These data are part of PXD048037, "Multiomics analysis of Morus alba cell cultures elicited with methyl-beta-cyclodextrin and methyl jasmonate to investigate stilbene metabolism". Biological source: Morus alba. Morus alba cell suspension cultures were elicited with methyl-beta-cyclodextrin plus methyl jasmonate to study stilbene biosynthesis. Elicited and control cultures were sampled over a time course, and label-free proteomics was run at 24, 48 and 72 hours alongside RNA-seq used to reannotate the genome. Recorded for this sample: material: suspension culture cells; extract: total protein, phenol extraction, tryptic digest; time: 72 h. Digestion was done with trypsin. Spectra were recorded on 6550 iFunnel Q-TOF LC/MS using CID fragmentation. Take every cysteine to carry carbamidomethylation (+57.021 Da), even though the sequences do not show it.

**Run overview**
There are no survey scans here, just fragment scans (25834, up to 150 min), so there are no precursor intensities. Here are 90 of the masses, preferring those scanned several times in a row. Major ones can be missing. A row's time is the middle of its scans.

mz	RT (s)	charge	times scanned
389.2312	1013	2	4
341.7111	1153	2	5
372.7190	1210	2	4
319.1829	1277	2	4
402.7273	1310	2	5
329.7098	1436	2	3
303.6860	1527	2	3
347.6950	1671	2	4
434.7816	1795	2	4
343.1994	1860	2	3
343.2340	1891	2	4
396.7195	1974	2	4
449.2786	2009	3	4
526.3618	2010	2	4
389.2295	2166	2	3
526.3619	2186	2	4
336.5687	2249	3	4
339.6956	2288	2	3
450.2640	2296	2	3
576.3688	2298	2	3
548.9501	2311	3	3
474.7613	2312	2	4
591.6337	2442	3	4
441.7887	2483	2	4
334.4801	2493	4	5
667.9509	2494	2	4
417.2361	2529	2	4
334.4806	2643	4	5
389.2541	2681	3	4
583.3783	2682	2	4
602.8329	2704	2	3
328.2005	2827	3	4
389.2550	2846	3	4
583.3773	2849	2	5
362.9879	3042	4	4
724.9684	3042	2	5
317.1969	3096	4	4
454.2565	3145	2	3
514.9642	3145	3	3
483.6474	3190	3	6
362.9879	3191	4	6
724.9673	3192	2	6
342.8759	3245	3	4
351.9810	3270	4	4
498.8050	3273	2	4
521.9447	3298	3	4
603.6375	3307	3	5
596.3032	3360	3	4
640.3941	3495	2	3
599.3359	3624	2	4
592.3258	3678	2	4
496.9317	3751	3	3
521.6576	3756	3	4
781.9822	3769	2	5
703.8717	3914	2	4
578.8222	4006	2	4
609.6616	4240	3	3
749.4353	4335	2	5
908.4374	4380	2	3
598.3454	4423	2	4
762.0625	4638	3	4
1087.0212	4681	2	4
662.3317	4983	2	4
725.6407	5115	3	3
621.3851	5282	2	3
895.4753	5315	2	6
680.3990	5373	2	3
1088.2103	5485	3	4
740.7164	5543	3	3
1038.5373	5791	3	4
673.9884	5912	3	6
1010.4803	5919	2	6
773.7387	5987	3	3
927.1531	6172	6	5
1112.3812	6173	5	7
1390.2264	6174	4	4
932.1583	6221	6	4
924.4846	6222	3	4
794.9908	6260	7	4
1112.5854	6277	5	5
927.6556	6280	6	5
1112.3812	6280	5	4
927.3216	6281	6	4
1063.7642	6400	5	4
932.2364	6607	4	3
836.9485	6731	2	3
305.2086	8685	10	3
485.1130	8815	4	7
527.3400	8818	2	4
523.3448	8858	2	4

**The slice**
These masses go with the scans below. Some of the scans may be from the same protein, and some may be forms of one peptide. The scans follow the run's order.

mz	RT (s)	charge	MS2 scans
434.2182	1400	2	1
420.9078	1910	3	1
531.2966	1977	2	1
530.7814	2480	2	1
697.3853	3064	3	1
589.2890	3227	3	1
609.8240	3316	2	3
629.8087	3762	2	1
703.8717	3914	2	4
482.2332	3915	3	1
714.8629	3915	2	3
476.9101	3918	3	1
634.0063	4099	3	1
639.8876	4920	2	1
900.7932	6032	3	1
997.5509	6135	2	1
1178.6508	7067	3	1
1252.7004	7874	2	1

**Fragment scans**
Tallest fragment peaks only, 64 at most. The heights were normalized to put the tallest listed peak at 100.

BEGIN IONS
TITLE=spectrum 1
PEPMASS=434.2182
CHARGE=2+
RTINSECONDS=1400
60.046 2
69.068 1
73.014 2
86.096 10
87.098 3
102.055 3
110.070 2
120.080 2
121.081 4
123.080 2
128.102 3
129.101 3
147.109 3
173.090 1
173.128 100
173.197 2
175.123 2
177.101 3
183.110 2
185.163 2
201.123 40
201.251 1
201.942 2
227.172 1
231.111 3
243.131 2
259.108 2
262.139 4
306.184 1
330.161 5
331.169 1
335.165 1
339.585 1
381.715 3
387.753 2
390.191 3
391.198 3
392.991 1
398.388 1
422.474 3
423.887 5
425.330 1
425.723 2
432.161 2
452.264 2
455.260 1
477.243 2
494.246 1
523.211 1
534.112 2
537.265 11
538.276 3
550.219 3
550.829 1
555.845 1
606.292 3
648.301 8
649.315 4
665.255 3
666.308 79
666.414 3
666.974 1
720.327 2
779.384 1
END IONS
Sequence: SIEFQDK as its M+1 isotope
Posterior probability: 0.98
Assigned peaks:
262.139: y2
390.191: y3
537.265: y4
666.308: y5
779.384: y6
201.123: b2
330.161: b3
477.243: b4
720.327: b6
129.101: y1-H2O
648.301: y5-H2O
183.110: b2-H2O
173.128: a2
86.096: imm. L/I
102.055: imm. E
120.080: imm. F

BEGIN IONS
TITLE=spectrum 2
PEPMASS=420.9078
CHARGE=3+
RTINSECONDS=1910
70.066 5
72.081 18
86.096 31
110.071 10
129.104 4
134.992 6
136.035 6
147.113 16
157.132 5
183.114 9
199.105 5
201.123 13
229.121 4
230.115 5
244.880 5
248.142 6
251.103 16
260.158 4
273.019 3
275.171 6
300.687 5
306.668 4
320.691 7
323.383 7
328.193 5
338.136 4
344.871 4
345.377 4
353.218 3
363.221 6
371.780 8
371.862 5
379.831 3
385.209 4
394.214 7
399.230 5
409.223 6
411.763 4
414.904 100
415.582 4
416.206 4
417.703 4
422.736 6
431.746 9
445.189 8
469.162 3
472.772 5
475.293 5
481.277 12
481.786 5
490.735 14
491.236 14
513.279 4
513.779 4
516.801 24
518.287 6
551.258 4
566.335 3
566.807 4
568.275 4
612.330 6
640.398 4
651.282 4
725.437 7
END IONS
Sequence: EVAVHLHSLGAK
Posterior probability: 0.99
Assigned peaks:
147.113: y1
275.171: y3
475.293: y5
725.437: y7
363.221: y7++
431.746: y8++
481.277: y9++
516.801: y10++
344.871: y10+++
566.335: y11++
229.121: b2
399.230: b4
129.104: y1-H2O
422.736: y8-H2O++
472.772: y9-NH3++
513.279: b10-H2O++
201.123: a2
414.904: prec-H2O+++
72.081: imm. V
86.096: imm. L/I
110.071: imm. H
513.779: b10-H2O++ isotope

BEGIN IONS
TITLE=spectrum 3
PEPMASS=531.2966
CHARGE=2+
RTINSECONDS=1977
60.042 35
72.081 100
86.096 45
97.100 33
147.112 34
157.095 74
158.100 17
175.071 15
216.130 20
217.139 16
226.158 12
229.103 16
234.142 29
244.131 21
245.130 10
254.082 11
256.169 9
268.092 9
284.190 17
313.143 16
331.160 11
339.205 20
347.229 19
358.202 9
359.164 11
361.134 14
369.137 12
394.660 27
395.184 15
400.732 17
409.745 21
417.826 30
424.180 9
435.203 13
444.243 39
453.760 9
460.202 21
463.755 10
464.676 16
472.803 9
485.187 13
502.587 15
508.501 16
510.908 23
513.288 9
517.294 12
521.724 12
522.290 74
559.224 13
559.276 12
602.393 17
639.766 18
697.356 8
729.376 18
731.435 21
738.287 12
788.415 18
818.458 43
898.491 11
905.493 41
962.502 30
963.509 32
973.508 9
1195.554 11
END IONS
Sequence: VGSSEAALLSK
Posterior probability: 0.99
Assigned peaks:
147.112: y1
234.142: y2
347.229: y3
602.393: y6
731.435: y7
818.458: y8
905.493: y9
962.502: y10
157.095: b2
244.131: b3
331.160: b4
460.202: b5
400.732: y8-H2O++
444.243: y9-H2O++
697.356: b8-H2O
216.130: a3
522.290: prec-H2O++
175.071: int SS
361.134: int GSSE
72.081: imm. V
86.096: imm. L/I
963.509: y10 isotope

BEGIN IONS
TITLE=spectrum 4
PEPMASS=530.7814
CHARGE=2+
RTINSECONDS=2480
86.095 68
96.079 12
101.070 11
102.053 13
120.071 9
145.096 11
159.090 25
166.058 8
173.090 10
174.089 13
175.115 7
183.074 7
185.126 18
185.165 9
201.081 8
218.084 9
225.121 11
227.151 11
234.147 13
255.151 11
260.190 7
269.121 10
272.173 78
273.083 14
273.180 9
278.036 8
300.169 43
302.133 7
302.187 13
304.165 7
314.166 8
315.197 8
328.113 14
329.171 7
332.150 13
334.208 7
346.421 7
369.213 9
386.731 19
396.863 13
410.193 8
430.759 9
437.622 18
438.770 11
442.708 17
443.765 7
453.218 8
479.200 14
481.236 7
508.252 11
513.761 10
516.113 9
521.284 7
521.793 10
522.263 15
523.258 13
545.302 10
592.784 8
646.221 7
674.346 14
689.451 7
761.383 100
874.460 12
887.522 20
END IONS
Sequence: WISELQER
Posterior probability: 0.70
Could also be: another sequence or form, 0.30
Assigned peaks:
304.165: y2
545.302: y4
674.346: y5
761.383: y6
874.460: y7
300.169: b2
272.173: a2
522.263: prec-NH3++
86.095: imm. L/I
101.070: imm. Q
159.090: imm. W

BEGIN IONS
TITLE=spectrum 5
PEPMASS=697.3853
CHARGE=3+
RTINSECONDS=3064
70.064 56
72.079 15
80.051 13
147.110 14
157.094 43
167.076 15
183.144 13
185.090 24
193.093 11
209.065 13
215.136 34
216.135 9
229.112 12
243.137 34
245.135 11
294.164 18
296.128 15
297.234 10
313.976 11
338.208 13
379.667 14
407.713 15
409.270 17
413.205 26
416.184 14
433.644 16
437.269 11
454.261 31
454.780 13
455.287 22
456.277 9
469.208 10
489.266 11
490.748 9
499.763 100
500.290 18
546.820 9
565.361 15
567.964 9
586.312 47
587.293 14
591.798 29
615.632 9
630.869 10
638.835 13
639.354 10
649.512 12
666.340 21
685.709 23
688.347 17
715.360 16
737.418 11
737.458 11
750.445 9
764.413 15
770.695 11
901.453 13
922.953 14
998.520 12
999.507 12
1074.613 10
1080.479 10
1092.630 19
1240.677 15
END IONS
Sequence: ELLVKPVEPSPSVEPSPSAK
Posterior probability: 0.99
Assigned peaks:
147.110: y1
489.266: y5
245.135: y5++
586.312: y6
715.360: y7
407.713: y8++
901.453: y9
998.520: y10
499.763: y10++
591.798: y12++
243.137: b2
455.287: b4
454.780: b8++
1092.630: b10
546.820: b10++
490.748: y10-H2O++
338.208: b3-H2O
437.269: b4-H2O
565.361: b5-H2O
1074.613: b10-H2O
215.136: a2
185.090: int PS
413.205: int VEPS
70.064: imm. P
72.079: imm. V

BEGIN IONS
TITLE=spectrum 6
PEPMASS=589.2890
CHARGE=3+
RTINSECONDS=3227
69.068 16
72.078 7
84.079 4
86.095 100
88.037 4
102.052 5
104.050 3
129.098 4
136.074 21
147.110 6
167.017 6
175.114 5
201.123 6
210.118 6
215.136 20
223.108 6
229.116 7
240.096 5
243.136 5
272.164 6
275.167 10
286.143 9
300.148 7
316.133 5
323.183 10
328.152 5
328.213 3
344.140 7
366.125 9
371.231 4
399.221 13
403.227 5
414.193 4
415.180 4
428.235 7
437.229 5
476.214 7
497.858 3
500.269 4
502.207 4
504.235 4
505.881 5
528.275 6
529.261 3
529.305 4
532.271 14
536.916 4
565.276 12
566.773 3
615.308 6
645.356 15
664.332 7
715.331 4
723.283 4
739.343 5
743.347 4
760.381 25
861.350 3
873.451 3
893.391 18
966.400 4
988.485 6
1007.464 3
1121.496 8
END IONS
Sequence: LEGVESYDIDIEQQK
Posterior probability: 0.99
Assigned peaks:
147.110: y1
275.167: y2
403.227: y3
532.271: y4
645.356: y5
323.183: y5++
760.381: y6
873.451: y7
437.229: y7++
988.485: y8
243.136: b2
399.221: b4
528.275: b5
615.308: b6
893.391: b8
1121.496: b10
743.347: y6-NH3
428.235: y7-H2O++
215.136: a2
272.164: a3
371.231: a4
500.269: a5
201.123: int VE-CO
229.116: int VE
415.180: int EGVE
72.078: imm. V
84.079: imm. K-NH3
86.095: imm. L/I
136.074: imm. Y

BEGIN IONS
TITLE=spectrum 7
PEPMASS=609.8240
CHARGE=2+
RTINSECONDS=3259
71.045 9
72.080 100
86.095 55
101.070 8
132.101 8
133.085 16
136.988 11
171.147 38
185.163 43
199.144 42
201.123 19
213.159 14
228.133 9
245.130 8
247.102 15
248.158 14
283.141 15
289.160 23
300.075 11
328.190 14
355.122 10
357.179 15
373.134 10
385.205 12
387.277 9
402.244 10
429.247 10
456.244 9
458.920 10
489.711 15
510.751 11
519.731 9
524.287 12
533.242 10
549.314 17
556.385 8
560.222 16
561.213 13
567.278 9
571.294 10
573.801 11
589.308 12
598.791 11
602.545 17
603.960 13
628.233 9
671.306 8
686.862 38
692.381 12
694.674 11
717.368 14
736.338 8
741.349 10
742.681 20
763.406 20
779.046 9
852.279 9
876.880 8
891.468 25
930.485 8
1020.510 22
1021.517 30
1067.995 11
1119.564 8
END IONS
Sequence: VVEGADVFLGGR
Posterior probability: 0.90
Assigned peaks:
289.160: y3
402.244: y4
549.314: y5
763.406: y7
891.468: y9
1020.510: y10
510.751: y10++
1119.564: y11
199.144: b2
328.190: b3
385.205: b4
456.244: b5
930.485: b9
171.147: a2
228.133: int LGG
373.134: int EGAD
72.080: imm. V
86.095: imm. L/I

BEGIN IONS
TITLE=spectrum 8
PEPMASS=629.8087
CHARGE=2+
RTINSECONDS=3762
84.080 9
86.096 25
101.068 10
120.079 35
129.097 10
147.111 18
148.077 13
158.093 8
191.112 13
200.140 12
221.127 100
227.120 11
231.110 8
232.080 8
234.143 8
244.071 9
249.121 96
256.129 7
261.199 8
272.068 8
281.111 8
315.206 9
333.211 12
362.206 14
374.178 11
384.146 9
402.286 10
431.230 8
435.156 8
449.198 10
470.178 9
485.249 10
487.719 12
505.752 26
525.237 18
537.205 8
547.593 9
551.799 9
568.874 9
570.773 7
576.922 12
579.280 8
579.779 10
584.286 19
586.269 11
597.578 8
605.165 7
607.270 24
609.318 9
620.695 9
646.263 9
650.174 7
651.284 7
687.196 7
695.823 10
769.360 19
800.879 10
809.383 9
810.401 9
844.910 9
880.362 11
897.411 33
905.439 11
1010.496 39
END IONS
Sequence: TFLQCFESVK
Posterior probability: 0.99
Assigned peaks:
147.111: y1
333.211: y3
609.318: y5
769.360: y6
897.411: y7
1010.496: y8
505.752: y8++
579.280: y9++
249.121: b2
362.206: b3
315.206: y3-H2O
570.773: y9-NH3++
231.110: b2-H2O
221.127: a2
84.080: imm. K-NH3
86.096: imm. L/I
120.079: imm. F
579.779: y9++ isotope

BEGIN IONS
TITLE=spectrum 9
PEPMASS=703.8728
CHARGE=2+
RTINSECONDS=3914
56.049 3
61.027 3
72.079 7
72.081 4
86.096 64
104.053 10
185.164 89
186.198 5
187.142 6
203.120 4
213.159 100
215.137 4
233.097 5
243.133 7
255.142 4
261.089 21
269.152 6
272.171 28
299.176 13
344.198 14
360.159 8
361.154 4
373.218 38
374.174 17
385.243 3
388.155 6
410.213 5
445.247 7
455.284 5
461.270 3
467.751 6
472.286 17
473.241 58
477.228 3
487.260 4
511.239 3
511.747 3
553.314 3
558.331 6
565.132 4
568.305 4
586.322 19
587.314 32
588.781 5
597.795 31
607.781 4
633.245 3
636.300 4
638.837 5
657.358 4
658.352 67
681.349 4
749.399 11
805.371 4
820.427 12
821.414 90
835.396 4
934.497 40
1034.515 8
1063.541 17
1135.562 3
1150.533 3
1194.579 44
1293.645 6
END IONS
Sequence: IVMELYADVTPR
Posterior probability: 0.99
Assigned peaks:
272.171: y2
373.218: y3
472.286: y4
587.314: y5
658.352: y6
821.414: y7
934.497: y8
467.751: y8++
1063.541: y9
1194.579: y10
597.795: y10++
1293.645: y11
213.159: b2
344.198: b3
473.241: b4
586.322: b5
820.427: b7
1034.515: b9
1135.562: b10
255.142: y2-NH3
588.781: y10-H2O++
185.164: a2
445.247: a4
558.331: a5
215.137: int EL-CO
243.133: int EL
261.089: int ME
360.159: int VME
374.174: int MEL
72.081: imm. V
86.096: imm. L/I
104.053: imm. M

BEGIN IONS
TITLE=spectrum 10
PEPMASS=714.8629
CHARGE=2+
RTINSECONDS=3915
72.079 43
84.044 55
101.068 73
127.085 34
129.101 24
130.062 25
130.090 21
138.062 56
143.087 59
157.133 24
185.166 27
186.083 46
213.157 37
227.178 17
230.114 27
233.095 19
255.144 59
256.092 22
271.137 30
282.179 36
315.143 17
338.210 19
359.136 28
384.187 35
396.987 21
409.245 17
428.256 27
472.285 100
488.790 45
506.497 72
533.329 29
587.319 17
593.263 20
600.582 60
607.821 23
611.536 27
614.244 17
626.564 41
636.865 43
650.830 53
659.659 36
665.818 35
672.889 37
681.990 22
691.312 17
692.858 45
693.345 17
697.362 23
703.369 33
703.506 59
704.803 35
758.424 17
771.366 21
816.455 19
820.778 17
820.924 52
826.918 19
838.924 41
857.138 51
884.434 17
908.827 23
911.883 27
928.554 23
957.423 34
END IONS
Sequence: IVMELYADVTPR with a sodium ion in place of a proton (+21.982 Da) (unlocalised)
Posterior probability: 0.30
Could also be: another sequence or form, 0.70
Assigned peaks:
472.285: y4
587.319: y5
213.157: b2
771.366: b6
957.423: b8
255.144: y2-NH3
185.166: a2
72.079: imm. V

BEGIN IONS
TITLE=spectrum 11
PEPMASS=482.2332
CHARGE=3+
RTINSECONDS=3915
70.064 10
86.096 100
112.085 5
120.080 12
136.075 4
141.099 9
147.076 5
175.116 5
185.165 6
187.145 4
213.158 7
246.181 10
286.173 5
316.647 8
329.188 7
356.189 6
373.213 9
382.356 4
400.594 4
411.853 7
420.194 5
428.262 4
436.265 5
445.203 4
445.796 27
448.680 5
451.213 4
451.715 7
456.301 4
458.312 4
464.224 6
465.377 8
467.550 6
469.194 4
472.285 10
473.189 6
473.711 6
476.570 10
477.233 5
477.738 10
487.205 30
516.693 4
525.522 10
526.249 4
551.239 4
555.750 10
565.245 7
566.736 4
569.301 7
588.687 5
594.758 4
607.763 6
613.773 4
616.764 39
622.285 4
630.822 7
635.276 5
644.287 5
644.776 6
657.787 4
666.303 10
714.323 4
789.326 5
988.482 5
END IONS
Relative to scan 9, the neutral mass is about 37.95 Da heavier. Shared peaks include that scan's b2, y3 and y4. Moved by the same mass, divided by the ion's charge: scan 9's y10++ to 616.764.
Sequence: IVMELYADVTPR + a calcium ion in place of two protons (+37.947 Da) (site open)
Posterior probability: 0.90
Assigned peaks:
175.116: y1
373.213: y3
472.285: y4
551.239: y9++
616.764: y10++
666.303: y11++
213.158: b2
356.189: y3-NH3
607.763: y10-H2O++
657.787: y11-NH3++
185.165: a2
477.233: int ELYA
70.064: imm. P
86.096: imm. L/I
112.085: imm. R-NH3
136.075: imm. Y

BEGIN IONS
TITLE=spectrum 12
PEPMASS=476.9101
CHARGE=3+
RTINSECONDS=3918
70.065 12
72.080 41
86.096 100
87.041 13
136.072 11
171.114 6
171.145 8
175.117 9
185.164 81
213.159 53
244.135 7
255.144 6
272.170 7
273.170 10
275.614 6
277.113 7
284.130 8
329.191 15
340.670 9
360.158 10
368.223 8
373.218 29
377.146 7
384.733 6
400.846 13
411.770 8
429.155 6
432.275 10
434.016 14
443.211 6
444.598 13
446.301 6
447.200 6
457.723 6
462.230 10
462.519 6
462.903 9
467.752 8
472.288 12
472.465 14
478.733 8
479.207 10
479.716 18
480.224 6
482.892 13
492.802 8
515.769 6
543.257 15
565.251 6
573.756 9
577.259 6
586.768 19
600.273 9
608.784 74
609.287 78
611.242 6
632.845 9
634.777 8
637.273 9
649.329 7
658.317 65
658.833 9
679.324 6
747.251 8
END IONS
Against scan 9, the neutral mass is about 21.98 Da heavier. Shared peaks include that scan's b2, y2, y3 and y4. Shifted by that mass, divided by the ion's charge: scan 9's y5 to 609.287, y10++ to 608.784.
Sequence: IVMELYADVTPR with a sodium ion in place of a proton (+21.982 Da) (unlocalised)
Posterior probability: 0.90
Assigned peaks:
175.117: y1
272.170: y2
373.218: y3
472.288: y4
609.287: y5
340.670: y6++
543.257: y9++
608.784: y10++
658.317: y11++
213.159: b2
255.144: y2-NH3
600.273: y10-NH3++
185.164: a2
360.158: int VME
70.065: imm. P
72.080: imm. V
86.096: imm. L/I

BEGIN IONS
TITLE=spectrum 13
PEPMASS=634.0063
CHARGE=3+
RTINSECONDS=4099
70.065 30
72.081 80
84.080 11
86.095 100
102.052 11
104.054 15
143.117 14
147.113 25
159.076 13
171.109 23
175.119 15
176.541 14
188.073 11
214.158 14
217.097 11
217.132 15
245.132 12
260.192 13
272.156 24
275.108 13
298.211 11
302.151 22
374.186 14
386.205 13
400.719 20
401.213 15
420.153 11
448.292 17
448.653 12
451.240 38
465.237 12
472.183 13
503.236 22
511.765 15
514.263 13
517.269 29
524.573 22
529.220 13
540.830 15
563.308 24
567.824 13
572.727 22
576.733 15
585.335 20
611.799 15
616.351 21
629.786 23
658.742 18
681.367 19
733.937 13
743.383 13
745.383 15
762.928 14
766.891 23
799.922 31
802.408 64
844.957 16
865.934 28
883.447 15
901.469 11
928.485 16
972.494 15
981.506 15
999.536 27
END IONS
Sequence: AVMIGLSQAGAVGEVDINR
Posterior probability: 0.99
Assigned peaks:
175.119: y1
517.269: y4
616.351: y5
745.383: y6
802.408: y7
901.469: y8
451.240: y8++
972.494: y9
743.383: y15++
799.922: y16++
171.109: b2
302.151: b3
585.335: b6
928.485: b10
999.536: b11
883.447: y8-H2O
981.506: b11-H2O
143.117: a2
245.132: int MI
72.081: imm. V
86.095: imm. L/I
104.054: imm. M

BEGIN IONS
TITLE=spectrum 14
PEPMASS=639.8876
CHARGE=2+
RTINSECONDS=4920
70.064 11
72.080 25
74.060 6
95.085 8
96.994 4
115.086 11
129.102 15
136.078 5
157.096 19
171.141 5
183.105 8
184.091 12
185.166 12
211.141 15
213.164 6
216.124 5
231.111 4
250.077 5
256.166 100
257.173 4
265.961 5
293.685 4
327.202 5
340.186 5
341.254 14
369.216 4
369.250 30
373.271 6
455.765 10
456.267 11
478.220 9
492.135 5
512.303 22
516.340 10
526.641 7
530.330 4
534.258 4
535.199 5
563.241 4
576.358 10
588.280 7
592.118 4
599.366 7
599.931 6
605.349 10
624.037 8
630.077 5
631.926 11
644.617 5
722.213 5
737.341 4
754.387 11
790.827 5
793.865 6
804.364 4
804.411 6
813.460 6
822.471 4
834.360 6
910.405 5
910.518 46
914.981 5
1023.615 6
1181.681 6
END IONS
Sequence: GVVLPDVPEILK
Posterior probability: 0.90
Assigned peaks:
373.271: y3
599.366: y5
813.460: y7
910.518: y8
455.765: y8++
1023.615: y9
512.303: y9++
157.096: b2
256.166: b3
369.250: b4
129.102: a2
341.254: a4
211.141: int LP
340.186: int PEI
70.064: imm. P
72.080: imm. V
456.267: y8++ isotope

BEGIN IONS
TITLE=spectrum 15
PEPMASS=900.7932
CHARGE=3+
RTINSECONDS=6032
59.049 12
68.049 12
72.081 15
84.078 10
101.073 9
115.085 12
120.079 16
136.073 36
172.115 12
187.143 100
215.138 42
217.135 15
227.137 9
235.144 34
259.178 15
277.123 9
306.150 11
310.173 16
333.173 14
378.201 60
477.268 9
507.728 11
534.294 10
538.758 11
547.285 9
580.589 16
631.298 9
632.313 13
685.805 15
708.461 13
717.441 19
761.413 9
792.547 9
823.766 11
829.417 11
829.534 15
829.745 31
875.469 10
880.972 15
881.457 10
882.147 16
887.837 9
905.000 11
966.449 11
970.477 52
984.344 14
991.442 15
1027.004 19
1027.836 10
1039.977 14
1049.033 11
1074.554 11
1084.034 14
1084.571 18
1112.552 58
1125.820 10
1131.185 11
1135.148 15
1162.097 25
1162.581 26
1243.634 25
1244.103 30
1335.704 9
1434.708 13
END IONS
Sequence: TIYVGNLPSDIREWEIEDLFYK
Posterior probability: 0.90
Assigned peaks:
310.173: y2
970.477: y15++
1027.004: y16++
1084.034: y17++
1112.552: y18++
1162.097: y19++
1243.634: y20++
215.138: b2
378.201: b3
477.268: b4
534.294: b5
761.413: b7
631.298: b6-NH3
187.143: a2
72.081: imm. V
120.079: imm. F
136.073: imm. Y

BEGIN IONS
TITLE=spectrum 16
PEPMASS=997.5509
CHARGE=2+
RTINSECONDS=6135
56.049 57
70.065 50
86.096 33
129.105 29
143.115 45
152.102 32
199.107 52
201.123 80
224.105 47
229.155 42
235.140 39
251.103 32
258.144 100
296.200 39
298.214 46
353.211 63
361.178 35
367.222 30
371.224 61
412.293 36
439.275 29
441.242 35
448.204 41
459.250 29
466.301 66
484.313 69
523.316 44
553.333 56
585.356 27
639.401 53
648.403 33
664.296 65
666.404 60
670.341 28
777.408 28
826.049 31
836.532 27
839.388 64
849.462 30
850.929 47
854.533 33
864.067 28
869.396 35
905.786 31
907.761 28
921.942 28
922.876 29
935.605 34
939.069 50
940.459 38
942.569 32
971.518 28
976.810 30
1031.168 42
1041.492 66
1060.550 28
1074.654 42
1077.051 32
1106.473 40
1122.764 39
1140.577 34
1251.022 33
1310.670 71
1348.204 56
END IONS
Sequence: SIGILTVGIVTTPFSFEGR
Posterior probability: 0.99
Assigned peaks:
361.178: y3
839.388: y7
940.459: y8
1041.492: y9
1140.577: y10
1310.670: y12
201.123: b2
258.144: b3
371.224: b4
484.313: b5
585.356: b6
854.533: b9
466.301: b5-H2O
836.532: b9-H2O
935.605: b10-H2O
70.065: imm. P
86.096: imm. L/I

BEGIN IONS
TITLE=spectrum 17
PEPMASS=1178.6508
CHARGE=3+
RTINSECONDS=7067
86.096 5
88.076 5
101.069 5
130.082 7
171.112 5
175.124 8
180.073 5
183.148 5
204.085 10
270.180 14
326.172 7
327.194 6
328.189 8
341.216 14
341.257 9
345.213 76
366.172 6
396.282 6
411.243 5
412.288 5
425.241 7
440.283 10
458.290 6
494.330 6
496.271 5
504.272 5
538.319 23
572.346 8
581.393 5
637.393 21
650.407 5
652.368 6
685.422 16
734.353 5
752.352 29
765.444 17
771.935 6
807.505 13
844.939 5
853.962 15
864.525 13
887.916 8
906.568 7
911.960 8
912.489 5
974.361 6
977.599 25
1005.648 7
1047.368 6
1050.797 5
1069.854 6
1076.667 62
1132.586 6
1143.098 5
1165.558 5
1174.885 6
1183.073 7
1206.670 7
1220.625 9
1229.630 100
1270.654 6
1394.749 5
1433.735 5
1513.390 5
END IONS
Sequence: VGLVAPIDVIVPPGNTGLDPSQTSFFQVLNIPTK
Posterior probability: 0.90
Assigned peaks:
345.213: y3
458.290: y4
572.346: y5
685.422: y6
1206.670: y10
1394.749: y12
853.962: y15++
1132.586: y21++
1229.630: y23++
270.180: b3
440.283: b5
765.444: b8
864.525: b9
977.599: b10
1076.667: b11
328.189: y3-NH3
844.939: y15-H2O++
1220.625: y23-H2O++
1270.654: y24-NH3++
1433.735: y27-H2O++
412.288: a5
171.112: int GL
326.172: int PID
341.216: int QVL
425.241: int PIDV
538.319: int PIDVI
637.393: int PIDVIV
86.096: imm. L/I

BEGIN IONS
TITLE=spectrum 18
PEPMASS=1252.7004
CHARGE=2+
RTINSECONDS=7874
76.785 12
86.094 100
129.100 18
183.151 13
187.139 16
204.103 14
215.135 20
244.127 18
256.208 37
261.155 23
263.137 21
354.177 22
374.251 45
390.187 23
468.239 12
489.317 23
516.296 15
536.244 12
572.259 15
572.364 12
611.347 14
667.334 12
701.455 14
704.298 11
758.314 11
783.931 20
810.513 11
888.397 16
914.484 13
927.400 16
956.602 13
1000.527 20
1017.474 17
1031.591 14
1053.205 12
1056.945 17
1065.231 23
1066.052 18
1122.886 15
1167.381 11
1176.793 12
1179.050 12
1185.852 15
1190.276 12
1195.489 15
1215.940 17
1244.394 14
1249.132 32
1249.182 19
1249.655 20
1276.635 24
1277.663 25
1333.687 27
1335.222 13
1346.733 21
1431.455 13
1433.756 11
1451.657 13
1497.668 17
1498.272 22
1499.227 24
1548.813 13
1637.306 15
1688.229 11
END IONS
Sequence: [Gln->pyro-Glu]-QRPLLIVAEDVESDALATLILNK
Posterior probability: 0.60
Could also be: another sequence or form, 0.40
Assigned peaks:
261.155: y2
701.455: y6
956.602: y9
1346.733: b12
1433.756: b13
1548.813: b14
244.127: y2-NH3
1000.527: b19-H2O++
86.094: imm. L/I

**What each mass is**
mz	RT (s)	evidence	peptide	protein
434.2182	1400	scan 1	SIEFQDK as its M+1 isotope	Chaperonin CPN60-2 (W9RE69)
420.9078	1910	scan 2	EVAVHLHSLGAK	fructose-bisphosphate aldolase (W9RFS1)
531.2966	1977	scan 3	VGSSEAALLSK	60S acidic ribosomal protein P0 (W9R644)
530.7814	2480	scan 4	WISELQER (uncertain)	cysteine desulfurase (W9RYP8), if the peptide is right
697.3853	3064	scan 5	ELLVKPVEPSPSVEPSPSAK	allene-oxide cyclase (W9SBB1)
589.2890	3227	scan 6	LEGVESYDIDIEQQK	Copper transport protein ATOX1 (W9QGD7)
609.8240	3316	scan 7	VVEGADVFLGGR	Ferredoxin--nitrite reductase, chloroplastic (S5FS06)
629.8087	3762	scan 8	TFLQCFESVK	Succinate-semialdehyde dehydrogenase (Acetylating) (W9RCD5)
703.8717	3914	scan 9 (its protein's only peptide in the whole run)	IVMELYADVTPR	Peptidyl-prolyl cis-trans isomerase (W9RZB7) (rests on one peptide)
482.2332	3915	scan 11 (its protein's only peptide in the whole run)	IVMELYADVTPR plus a calcium ion in place of two protons (+37.947 Da), site not determined	Peptidyl-prolyl cis-trans isomerase (W9RZB7) (rests on one peptide)
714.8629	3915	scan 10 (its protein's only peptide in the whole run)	IVMELYADVTPR with a sodium ion in place of a proton (+21.982 Da); the site is not settled (only a guess)	Peptidyl-prolyl cis-trans isomerase (W9RZB7), if the peptide is right (rests on one peptide)
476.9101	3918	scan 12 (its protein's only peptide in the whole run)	IVMELYADVTPR and a sodium ion in place of a proton (+21.982 Da), position not fixed by the fragments	Peptidyl-prolyl cis-trans isomerase (W9RZB7) (rests on one peptide)
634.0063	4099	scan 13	AVMIGLSQAGAVGEVDINR	Succinate-semialdehyde dehydrogenase (Acetylating) (W9RCD5)
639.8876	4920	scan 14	GVVLPDVPEILK	Ferredoxin--nitrite reductase, chloroplastic (S5FS06)
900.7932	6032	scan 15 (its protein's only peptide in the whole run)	TIYVGNLPSDIREWEIEDLFYK	Serine/arginine-rich splicing factor 1 (W9RYT8) (rests on one peptide)
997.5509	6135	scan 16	SIGILTVGIVTTPFSFEGR	Cell division protein FtsZ-2-2-like protein (W9RNX7)
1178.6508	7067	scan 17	VGLVAPIDVIVPPGNTGLDPSQTSFFQVLNIPTK	60S acidic ribosomal protein P0 (W9R644)
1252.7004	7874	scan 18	[Gln->pyro-Glu]-QRPLLIVAEDVESDALATLILNK (uncertain)	Chaperonin CPN60-2 (W9RE69), if the peptide is right

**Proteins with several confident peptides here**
- Scans 3 and 17: 2 peptides of 60S acidic ribosomal protein P0 (L484_026391, W9R644, Morus notabilis). These scans cover residues 116-149 and 170-180 of its 320 residues.
- Scans 7 and 14: 2 peptides of Ferredoxin--nitrite reductase, chloroplastic (S5FS06, Morus alba). These scans cover residues 174-185 and 532-543 of its 587 residues.
- Scans 8 and 13: 2 peptides of Succinate-semialdehyde dehydrogenase (Acetylating) (L484_013106, W9RCD5, Morus notabilis). These scans cover residues 361-370 and 375-393 of its 461 residues.